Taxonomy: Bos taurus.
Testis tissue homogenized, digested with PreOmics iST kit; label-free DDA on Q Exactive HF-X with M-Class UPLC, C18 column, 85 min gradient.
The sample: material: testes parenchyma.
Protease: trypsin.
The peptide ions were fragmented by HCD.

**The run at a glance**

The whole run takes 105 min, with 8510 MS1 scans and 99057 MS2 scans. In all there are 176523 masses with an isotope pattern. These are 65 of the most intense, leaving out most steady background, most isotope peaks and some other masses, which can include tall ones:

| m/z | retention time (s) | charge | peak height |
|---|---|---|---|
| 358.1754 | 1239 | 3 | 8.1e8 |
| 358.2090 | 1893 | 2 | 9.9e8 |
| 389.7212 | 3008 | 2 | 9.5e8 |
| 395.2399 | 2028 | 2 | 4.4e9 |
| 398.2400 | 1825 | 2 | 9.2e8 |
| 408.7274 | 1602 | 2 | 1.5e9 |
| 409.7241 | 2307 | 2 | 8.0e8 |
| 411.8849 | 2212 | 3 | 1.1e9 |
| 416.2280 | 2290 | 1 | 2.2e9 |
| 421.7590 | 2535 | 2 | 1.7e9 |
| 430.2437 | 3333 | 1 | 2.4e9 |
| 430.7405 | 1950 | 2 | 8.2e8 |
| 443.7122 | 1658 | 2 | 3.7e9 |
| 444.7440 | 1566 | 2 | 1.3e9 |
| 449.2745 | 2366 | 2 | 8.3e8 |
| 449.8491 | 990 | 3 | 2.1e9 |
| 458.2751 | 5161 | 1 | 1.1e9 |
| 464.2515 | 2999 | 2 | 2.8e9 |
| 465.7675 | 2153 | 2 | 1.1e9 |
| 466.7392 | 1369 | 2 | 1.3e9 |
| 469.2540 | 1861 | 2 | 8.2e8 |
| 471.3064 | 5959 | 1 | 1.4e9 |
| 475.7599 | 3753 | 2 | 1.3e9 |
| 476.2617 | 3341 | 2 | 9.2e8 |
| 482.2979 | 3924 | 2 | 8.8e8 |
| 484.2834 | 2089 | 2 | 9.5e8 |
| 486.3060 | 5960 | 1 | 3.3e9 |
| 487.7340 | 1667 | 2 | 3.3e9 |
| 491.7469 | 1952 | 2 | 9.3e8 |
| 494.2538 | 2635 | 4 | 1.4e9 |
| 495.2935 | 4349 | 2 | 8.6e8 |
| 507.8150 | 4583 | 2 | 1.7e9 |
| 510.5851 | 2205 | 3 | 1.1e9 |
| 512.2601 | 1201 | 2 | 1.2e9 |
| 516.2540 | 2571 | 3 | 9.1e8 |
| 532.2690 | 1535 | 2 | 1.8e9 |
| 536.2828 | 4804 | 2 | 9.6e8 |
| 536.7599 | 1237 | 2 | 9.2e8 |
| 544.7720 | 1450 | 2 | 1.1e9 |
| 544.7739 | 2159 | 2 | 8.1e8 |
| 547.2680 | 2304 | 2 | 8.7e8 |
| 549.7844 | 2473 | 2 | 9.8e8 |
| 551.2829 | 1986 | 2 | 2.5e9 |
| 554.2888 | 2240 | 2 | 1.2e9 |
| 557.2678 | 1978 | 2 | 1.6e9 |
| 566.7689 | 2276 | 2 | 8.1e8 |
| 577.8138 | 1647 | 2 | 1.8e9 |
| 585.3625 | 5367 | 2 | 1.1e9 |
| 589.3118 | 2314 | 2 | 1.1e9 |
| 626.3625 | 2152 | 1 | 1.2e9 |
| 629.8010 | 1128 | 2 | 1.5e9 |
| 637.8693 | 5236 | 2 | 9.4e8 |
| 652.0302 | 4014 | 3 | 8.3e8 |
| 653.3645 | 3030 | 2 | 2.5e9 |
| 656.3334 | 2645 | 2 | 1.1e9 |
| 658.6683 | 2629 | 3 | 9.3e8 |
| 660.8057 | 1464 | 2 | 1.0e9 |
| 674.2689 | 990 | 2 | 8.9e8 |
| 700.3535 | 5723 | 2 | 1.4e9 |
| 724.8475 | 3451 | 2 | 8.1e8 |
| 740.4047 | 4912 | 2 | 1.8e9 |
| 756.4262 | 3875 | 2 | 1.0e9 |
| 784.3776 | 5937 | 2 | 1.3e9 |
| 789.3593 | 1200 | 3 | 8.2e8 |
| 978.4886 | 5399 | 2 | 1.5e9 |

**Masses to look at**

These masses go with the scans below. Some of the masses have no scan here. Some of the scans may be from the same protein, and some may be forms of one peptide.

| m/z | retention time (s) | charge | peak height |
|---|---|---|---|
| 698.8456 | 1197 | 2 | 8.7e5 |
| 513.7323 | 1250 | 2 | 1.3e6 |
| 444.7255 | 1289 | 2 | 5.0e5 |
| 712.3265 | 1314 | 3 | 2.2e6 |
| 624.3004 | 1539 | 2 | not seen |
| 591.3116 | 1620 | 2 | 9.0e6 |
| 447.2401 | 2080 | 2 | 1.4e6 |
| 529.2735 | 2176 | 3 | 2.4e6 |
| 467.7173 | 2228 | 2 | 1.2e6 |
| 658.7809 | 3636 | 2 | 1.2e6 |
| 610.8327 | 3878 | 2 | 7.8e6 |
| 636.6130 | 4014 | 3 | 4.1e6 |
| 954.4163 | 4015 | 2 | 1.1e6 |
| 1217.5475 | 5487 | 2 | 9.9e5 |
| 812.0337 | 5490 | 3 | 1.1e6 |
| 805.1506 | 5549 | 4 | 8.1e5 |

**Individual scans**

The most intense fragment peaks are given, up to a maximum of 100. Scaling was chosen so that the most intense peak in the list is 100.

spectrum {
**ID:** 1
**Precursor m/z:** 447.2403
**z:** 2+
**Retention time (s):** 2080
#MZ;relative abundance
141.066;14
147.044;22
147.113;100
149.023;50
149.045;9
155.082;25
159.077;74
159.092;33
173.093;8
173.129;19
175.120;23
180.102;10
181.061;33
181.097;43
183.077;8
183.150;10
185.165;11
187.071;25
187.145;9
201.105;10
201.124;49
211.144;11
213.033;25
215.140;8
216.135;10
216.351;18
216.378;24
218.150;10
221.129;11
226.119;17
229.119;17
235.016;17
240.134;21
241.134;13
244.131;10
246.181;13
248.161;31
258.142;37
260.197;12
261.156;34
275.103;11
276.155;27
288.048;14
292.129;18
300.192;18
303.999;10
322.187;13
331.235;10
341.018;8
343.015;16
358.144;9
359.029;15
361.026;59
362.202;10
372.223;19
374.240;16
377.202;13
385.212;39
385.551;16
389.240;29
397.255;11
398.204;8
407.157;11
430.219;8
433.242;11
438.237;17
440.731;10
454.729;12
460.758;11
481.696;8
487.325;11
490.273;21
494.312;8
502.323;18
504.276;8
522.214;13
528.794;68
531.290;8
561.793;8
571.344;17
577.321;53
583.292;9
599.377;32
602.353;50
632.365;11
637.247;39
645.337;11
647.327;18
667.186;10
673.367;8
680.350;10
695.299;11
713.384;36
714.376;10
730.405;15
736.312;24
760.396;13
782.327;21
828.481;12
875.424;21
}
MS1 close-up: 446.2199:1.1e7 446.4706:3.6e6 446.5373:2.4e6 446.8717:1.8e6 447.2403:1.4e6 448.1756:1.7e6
Matched peaks:
  147.113 y1
  261.156 y2
  374.240 y3
  487.325 y4
  602.353 y5
  730.405 y6
  292.129 b2
  407.157 b3
  244.131 y2-NH3
  713.384 y6-NH3
  275.103 b2-NH3
  438.237 parent-H2O++
Putative peptide: YQDILNK
Certainty: 99%
Not ruled out: none in contention

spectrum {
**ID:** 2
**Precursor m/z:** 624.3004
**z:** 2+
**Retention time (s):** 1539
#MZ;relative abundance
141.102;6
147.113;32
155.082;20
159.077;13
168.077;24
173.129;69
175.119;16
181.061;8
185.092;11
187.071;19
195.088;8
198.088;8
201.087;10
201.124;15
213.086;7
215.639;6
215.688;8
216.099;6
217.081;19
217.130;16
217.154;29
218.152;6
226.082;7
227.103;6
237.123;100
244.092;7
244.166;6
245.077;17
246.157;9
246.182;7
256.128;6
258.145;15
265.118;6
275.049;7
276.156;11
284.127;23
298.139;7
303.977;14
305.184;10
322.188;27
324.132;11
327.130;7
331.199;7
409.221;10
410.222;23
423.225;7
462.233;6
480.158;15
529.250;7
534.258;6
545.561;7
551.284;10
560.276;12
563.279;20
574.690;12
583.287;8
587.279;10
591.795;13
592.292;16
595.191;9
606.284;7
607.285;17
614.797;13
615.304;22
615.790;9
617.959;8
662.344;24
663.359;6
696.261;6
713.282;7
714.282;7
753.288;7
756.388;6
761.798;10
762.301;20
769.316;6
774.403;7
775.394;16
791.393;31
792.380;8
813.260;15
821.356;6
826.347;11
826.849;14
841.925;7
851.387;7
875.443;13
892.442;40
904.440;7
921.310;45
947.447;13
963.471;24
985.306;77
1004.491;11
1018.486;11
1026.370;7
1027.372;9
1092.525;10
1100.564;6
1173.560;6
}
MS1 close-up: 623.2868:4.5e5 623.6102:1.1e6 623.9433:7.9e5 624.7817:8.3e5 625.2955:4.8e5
Matched peaks:
  175.119 y1
  246.157 y2
  462.233 y4
  563.279 y5
  662.344 y6
  791.393 y7
  892.442 y8
  963.471 y9
  1092.525 y10
  155.082 b2
  284.127 b3
  256.128 a3
  614.797 parent-H2O++
Putative peptide: GPEATEVTSEAR selected as M+1
Certainty: 99%
Not ruled out: none in contention

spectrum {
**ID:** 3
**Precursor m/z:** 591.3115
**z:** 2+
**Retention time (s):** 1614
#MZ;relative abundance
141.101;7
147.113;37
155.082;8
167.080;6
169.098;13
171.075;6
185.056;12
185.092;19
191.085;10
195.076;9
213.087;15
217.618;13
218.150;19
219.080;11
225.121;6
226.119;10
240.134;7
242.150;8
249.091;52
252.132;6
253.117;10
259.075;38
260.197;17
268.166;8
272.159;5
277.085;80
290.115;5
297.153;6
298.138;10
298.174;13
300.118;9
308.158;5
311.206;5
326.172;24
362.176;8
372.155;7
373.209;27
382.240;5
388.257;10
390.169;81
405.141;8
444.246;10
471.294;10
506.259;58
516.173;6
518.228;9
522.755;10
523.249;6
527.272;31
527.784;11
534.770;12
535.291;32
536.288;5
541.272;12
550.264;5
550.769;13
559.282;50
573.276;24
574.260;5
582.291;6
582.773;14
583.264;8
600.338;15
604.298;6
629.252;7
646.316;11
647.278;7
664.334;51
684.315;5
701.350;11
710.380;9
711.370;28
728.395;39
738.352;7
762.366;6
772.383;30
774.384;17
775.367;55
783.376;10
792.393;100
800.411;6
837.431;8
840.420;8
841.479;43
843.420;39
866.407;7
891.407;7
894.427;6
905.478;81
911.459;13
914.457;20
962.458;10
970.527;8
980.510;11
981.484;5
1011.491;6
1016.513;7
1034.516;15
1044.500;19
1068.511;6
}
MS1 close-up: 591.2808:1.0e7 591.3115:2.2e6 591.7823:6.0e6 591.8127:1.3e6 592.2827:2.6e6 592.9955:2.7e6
Matched peaks:
  147.113 y1
  373.209 y3
  444.246 y4
  701.350 y6
  772.383 y7
  843.420 y8
  914.457 y9
  506.259 y10++
  534.770 y11++
  268.166 b3
  684.315 y6-NH3
  792.393 b9-NH3
  226.119 int GPA
  240.134 int PAA
  297.153 int GPAA
  298.138 int EAP
Putative peptide: LGPAAAQEAPEK
Certainty: 99%
Not ruled out: none in contention

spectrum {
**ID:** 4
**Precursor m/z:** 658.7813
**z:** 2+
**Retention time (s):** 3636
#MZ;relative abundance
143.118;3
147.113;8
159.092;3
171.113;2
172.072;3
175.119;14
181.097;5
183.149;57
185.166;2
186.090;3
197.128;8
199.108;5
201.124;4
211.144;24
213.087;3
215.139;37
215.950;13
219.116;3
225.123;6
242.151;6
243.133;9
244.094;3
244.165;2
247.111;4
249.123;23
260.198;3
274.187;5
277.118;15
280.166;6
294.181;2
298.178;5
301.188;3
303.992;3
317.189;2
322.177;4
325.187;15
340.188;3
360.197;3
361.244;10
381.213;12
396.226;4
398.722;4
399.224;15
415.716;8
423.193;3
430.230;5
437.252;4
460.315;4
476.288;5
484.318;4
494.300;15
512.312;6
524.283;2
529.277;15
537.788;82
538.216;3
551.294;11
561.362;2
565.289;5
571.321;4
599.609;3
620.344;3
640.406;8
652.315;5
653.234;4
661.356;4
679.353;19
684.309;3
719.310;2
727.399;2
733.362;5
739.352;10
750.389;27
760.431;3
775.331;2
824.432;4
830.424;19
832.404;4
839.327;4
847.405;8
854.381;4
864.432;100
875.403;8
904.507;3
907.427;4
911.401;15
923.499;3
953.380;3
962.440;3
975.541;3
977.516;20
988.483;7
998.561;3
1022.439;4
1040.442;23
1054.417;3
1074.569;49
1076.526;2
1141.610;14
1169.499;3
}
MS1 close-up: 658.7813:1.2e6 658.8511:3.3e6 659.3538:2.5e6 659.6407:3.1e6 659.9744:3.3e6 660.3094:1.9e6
Matched peaks:
  175.119 y1
  565.289 y4
  652.315 y5
  739.352 y6
  854.381 y7
  911.401 y8
  1040.442 y9
  277.118 b2
  1022.439 y9-H2O
  249.123 a2
  159.092 Imm-W
Putative peptide: FEEGDSSGFWR
Certainty: 90%
Not ruled out: none in contention
Apparently also in the isolation window: ELPINAQNYVR (2+, m/z 658.85): b2 243.133, y2 274.187, b3 340.188, y3 437.252, y4 551.294, y5 679.353, y6 750.389, y7 864.432, y8 977.516, y9 1074.569

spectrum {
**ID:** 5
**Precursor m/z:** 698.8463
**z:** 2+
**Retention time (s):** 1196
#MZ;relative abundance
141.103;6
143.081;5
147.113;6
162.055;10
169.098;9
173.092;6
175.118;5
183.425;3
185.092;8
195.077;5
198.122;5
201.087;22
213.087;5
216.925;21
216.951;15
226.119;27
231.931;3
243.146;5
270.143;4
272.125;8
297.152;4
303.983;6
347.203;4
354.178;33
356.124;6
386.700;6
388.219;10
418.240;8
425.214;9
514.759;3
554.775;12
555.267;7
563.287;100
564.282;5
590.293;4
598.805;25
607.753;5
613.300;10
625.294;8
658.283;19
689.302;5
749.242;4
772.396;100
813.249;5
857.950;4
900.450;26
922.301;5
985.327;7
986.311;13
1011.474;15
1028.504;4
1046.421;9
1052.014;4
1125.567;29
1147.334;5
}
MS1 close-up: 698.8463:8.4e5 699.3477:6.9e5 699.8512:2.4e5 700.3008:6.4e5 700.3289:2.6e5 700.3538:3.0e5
Matched peaks:
  175.118 y1
  347.203 y3
  418.240 y4
  772.396 y7
  386.700 y7++
  900.450 y8
  1028.504 y9
  514.759 y9++
  1125.567 y10
  563.287 y10++
  598.805 y11++
  201.087 b2
  272.125 b3
  625.294 b6
  1011.474 y9-NH3
  554.775 y10-NH3++
  590.293 y11-NH3++
  173.092 a2
  141.103 int AP-CO
  143.081 int AA
  169.098 int AP
  198.122 int PQ-CO
  226.119 int PQ
  354.178 int PQQ
  425.214 int APQQ
Putative peptide: AEAPQQPQEAATR
Certainty: 99%
Not ruled out: none in contention

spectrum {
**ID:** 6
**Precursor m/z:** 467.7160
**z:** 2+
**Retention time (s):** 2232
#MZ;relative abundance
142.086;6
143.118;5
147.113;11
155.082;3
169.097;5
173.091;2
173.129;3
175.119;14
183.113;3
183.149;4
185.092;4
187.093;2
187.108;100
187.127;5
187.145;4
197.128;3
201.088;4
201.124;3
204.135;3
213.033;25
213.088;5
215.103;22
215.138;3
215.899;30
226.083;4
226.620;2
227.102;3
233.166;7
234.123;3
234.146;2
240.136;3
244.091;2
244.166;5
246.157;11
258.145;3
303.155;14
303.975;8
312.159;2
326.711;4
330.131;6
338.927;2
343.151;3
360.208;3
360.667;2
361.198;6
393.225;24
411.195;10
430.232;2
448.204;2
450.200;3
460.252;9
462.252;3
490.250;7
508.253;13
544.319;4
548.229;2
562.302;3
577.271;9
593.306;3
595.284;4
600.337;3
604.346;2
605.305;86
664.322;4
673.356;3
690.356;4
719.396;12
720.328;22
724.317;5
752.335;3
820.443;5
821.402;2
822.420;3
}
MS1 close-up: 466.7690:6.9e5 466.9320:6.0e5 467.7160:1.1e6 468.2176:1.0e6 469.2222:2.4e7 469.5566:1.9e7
Matched peaks:
  175.119 y1
  246.157 y2
  393.225 y3
  508.253 y4
  605.305 y5
  303.155 y5++
  720.328 y6
  360.667 y6++
  215.103 b2
  330.131 b3
  187.108 a2
  185.092 int DP-CO
  213.088 int DP
Putative peptide: DVDPDFAR
Certainty: 99%
Not ruled out: none in contention

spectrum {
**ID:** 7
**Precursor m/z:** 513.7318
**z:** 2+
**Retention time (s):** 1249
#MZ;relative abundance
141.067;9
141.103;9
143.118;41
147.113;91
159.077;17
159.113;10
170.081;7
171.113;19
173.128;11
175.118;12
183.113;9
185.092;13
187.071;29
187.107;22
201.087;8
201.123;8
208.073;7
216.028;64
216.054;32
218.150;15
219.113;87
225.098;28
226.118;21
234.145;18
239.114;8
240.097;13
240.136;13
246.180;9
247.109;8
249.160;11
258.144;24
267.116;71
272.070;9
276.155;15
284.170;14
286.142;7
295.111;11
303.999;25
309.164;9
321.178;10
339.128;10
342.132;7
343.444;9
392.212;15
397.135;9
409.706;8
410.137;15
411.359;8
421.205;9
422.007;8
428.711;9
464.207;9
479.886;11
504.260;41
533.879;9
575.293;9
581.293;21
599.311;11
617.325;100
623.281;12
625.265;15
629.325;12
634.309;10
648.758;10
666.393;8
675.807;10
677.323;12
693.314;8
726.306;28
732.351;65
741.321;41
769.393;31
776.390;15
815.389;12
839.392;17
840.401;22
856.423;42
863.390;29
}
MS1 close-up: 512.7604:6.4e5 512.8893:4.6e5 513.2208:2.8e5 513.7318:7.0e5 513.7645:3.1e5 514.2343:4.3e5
Matched peaks:
  147.113 y1
  234.145 y2
  392.212 y4
  617.325 y6
  309.164 y6++
  732.351 y7
  863.390 y8
  295.111 b2
  410.137 b3
  599.311 y6-H2O
  267.116 a2
Putative peptide: YMDPQSASK
Certainty: 80%
Not ruled out: none in contention

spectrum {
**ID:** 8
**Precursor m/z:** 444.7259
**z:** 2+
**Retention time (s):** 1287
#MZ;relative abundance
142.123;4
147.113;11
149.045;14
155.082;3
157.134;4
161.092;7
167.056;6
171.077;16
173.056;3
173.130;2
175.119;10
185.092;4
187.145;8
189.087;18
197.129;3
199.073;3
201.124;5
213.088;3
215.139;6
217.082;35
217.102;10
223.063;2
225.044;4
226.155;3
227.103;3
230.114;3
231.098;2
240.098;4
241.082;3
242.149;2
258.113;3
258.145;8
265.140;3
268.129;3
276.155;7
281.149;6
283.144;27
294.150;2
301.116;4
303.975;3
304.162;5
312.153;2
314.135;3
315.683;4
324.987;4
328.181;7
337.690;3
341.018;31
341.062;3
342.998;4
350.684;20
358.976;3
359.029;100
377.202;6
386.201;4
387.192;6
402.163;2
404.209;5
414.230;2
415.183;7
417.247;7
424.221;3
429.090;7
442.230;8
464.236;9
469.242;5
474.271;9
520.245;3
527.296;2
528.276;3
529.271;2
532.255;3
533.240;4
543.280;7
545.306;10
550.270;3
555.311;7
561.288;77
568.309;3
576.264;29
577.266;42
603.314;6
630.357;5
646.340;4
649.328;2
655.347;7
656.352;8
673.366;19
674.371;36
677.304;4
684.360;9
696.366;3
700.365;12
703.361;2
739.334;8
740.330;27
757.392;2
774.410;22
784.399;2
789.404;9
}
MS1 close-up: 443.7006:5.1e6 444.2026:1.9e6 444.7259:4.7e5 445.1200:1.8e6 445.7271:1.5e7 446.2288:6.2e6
Matched peaks:
  175.119 y1
  304.162 y2
  417.247 y3
  474.271 y4
  603.314 y5
  700.365 y6
  350.684 y6++
  189.087 b2
  415.183 b4
  171.077 b2-H2O
  268.129 b3-H2O
  161.092 a2
  258.145 a3
  387.192 a4
Putative peptide: TSPEGLER
Certainty: 90%
Not ruled out: none in contention

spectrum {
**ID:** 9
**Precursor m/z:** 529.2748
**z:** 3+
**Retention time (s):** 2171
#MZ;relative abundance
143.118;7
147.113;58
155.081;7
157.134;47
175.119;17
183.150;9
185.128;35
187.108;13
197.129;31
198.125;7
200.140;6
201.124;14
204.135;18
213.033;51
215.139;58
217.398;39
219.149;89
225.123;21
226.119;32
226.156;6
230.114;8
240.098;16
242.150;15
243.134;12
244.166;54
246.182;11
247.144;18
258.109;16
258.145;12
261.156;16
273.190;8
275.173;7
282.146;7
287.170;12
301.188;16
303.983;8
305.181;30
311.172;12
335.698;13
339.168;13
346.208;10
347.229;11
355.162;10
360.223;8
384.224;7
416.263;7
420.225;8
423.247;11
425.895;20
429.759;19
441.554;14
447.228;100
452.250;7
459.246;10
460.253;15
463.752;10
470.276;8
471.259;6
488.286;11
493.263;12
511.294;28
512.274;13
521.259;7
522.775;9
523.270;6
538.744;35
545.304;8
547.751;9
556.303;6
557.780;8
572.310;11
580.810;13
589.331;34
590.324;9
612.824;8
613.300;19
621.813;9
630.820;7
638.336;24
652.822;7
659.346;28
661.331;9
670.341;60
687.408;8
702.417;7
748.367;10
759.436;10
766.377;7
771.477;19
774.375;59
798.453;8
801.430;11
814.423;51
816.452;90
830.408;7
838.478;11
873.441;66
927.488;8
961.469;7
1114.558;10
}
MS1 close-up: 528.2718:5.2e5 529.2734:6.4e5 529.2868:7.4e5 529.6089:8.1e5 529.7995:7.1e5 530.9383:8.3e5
Matched peaks:
  147.113 y1
  246.182 y2
  347.229 y3
  838.478 y8
  493.263 y9++
  1114.558 y10
  557.780 y10++
  621.813 y11++
  670.341 y12++
  447.228 y12+++
  247.144 b2
  215.139 y4-NH3++
  613.300 y11-NH3++
  638.336 y12-CH4SO++
  661.331 y12-H2O++
  219.149 a2
  523.270 parent-H2O+++
  355.162 int PQE
Putative peptide: FVPQEM[Oxidation]GPHTVTVK
Certainty: 99%
Not ruled out: none in contention

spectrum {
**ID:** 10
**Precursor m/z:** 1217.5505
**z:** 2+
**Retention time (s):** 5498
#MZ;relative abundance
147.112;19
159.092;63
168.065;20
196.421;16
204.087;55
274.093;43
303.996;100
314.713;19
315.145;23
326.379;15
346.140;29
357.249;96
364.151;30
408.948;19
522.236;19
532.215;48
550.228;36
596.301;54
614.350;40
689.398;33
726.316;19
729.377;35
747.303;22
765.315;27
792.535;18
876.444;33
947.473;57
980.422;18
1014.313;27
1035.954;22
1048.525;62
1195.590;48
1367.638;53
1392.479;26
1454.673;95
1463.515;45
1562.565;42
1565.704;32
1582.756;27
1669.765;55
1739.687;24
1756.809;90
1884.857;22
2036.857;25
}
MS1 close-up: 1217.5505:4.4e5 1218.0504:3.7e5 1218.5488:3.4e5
Matched peaks:
  147.112 y1
  357.249 y3
  614.350 y5
  729.377 y6
  876.444 y7
  947.473 y8
  1048.525 y9
  1195.590 y10
  1367.638 y12
  1454.673 y13
  1582.756 y14
  1669.765 y15
  1756.809 y16
  1884.857 y17
  1035.954 y18++
  364.151 b3
  550.228 b4
  765.315 b6
  980.422 b8
  1565.704 y14-NH3
  346.140 b3-H2O
  532.215 b4-H2O
  747.303 b6-H2O
  522.236 a4
  315.145 int WQ
  159.092 Imm-W
Putative peptide: ESFWQSSQSGDFTAFDEQPLK
Certainty: 99%
Not ruled out: none in contention

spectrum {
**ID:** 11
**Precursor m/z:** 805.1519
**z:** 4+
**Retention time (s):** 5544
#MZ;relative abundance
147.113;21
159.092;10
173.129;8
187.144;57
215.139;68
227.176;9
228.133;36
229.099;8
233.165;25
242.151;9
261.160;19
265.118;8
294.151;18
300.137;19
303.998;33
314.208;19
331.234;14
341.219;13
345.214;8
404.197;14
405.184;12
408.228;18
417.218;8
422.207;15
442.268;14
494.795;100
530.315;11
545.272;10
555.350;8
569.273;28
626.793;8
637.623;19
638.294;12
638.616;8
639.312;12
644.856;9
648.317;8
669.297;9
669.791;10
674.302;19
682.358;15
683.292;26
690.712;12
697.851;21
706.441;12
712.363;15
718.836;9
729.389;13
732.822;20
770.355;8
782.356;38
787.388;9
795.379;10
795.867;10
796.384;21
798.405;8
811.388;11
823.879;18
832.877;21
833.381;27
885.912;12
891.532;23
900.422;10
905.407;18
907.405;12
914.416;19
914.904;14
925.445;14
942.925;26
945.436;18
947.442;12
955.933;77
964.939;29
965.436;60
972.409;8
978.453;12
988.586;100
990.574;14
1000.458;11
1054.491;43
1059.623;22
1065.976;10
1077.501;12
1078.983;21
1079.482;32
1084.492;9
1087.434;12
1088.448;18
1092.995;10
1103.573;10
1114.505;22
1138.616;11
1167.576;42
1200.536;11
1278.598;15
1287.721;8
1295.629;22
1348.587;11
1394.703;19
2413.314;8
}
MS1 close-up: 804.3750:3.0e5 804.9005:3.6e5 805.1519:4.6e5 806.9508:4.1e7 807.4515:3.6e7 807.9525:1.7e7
Matched peaks:
  147.113 y1
  331.234 y3
  891.532 y8
  988.586 y9
  494.795 y9++
  1059.623 y10
  530.315 y10++
  1287.721 y12
  228.133 b2
  341.219 b3
  833.381 b23+++
  314.208 y3-NH3
  300.137 int PMA
  545.272 int PGNYL
Putative peptide: VQLDCRECPEGHVVTYTPMAPGNYLIAIK
Certainty: 90%
Not ruled out: none in contention

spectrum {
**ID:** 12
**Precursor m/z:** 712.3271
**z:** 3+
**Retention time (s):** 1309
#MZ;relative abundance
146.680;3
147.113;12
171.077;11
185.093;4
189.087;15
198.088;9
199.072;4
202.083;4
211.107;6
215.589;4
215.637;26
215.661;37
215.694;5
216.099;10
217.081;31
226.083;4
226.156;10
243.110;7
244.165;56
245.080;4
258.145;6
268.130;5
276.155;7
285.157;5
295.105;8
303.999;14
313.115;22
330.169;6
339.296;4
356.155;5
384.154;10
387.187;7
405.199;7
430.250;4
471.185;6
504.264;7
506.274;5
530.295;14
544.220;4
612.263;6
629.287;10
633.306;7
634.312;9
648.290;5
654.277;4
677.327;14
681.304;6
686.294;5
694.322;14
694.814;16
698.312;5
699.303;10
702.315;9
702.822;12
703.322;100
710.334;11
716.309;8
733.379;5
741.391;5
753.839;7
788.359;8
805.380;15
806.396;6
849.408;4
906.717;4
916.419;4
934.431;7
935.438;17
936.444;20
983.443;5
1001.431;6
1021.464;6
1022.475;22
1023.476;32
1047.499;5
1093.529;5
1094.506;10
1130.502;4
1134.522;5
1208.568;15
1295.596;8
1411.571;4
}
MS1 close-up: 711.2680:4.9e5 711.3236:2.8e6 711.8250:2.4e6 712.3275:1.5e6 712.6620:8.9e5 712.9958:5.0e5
Matched peaks:
  147.113 y1
  244.165 y2
  530.295 y5
  677.327 y6
  805.380 y7
  1047.499 y9
  1134.522 y10
  710.334 y13++
  753.839 y14++
  217.081 b2
  330.169 b3
  387.187 b4
  629.287 b6
  716.309 b7
  226.156 y2-H2O
  741.391 y7-CH4SO
  788.359 y7-NH3
  916.419 y8-NH3
  199.072 b2-H2O
  612.263 b6-NH3
  698.312 b7-H2O
  699.303 b7-NH3
  983.443 b10-H2O
  189.087 a2
  285.157 int LGN
Putative peptide: SELGNQSPSTSNQQM[Oxidation]TGQPK
Certainty: 99%
Not ruled out: none in contention
Apparently also in the isolation window: QSNASSDVEVEEK (2+, m/z 711.32): b2 216.099, y2 276.155, y3 405.199, y4 504.264, y5 633.306, y8 934.431, y9 1021.464

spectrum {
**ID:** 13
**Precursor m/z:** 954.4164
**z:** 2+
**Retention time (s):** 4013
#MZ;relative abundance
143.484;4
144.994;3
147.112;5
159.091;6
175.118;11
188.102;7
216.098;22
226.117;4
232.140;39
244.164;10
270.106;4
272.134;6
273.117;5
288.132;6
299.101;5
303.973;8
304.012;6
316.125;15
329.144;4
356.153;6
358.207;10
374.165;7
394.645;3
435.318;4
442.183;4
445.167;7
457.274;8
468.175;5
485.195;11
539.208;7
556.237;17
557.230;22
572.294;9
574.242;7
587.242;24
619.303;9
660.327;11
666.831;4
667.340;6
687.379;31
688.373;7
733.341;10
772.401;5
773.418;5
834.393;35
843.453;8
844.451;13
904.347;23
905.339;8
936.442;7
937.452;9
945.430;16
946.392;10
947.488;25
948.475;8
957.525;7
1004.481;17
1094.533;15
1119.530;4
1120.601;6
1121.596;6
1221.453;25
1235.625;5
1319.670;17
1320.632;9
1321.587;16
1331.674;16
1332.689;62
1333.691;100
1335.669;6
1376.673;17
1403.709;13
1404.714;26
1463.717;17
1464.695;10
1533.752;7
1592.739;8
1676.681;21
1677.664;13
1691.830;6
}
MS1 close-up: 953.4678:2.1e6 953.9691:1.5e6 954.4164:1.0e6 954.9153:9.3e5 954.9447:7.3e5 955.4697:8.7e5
Matched peaks:
  175.118 y1
  232.140 y2
  687.379 y7
  1004.481 y10
  1321.587 y13
  272.134 b2
  587.242 b5
  904.347 b8
  1221.453 b11
  1676.681 b16
Putative peptide: RDAEDAMDAMDGAVLDGR
Certainty: 90%
Not ruled out: none in contention
Apparently also in the isolation window: NTGTEAPDYLATVDVNPK (2+, m/z 952.97): y1 147.112, b2 216.098, y2 244.164, b3 273.117, y3 358.207, b4 374.165, y4 457.274, y8 843.453

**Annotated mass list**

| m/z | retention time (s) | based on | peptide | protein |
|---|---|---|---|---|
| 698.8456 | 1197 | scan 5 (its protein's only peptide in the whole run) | AEAPQQPQEAATR | EHBP1L1 (rests on one peptide) |
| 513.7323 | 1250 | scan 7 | YMDPQSASK (uncertain) | IQGAP2, if the peptide is right |
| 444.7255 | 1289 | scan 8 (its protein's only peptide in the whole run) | TSPEGLER | SLC7A6OS (rests on one peptide) |
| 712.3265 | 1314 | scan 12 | SELGNQSPSTSNQQM[Oxidation]TGQPK | TOR1AIP1 |
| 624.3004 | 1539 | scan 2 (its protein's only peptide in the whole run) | GPEATEVTSEAR selected as M+1 | EHBP1L1 (rests on one peptide) |
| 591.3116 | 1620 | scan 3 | LGPAAAQEAPEK | INSL3 |
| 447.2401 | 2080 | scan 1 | YQDILNK | IQGAP2 |
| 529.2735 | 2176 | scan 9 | FVPQEM[Oxidation]GPHTVTVK | FLNC |
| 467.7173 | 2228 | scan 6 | DVDPDFAR | IQGAP2 |
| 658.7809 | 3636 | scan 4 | FEEGDSSGFWR | DDX4 |
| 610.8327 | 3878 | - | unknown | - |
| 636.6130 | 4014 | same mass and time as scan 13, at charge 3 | RDAEDAMDAMDGAVLDGR | SRSF2 |
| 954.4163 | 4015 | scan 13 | RDAEDAMDAMDGAVLDGR | SRSF2 |
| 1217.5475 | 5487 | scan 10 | ESFWQSSQSGDFTAFDEQPLK | TOR1AIP1 |
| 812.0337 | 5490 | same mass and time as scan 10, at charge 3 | ESFWQSSQSGDFTAFDEQPLK | TOR1AIP1 |
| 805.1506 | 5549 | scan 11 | VQLDCRECPEGHVVTYTPMAPGNYLIAIK | FLNC |

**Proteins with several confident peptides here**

- Scans 1 and 6: 2 peptides of IQ motif containing GTPase activating protein 2 (IQGAP2, A0AAA9TH36). These scans cover residues 485-492 and 1393-1399 of its 1575 residues. Scan 7 may belong here too.
- Scans 2 and 5: 2 peptides of EH domain binding protein 1 like 1 (EHBP1L1, E1BL45). These scans cover residues 439-450 and 1111-1123 of its 1450 residues.
- Scans 9 and 11: 2 peptides of Filamin C (FLNC, A0A3Q1LV98). These scans cover residues 2273-2286 and 2543-2571 of its 2720 residues.
- Scans 10 and 12: 2 peptides of Torsin-1A-interacting protein 1 (TOR1AIP1, F1N4E5). These scans cover residues 260-280 and 326-345 of its 600 residues.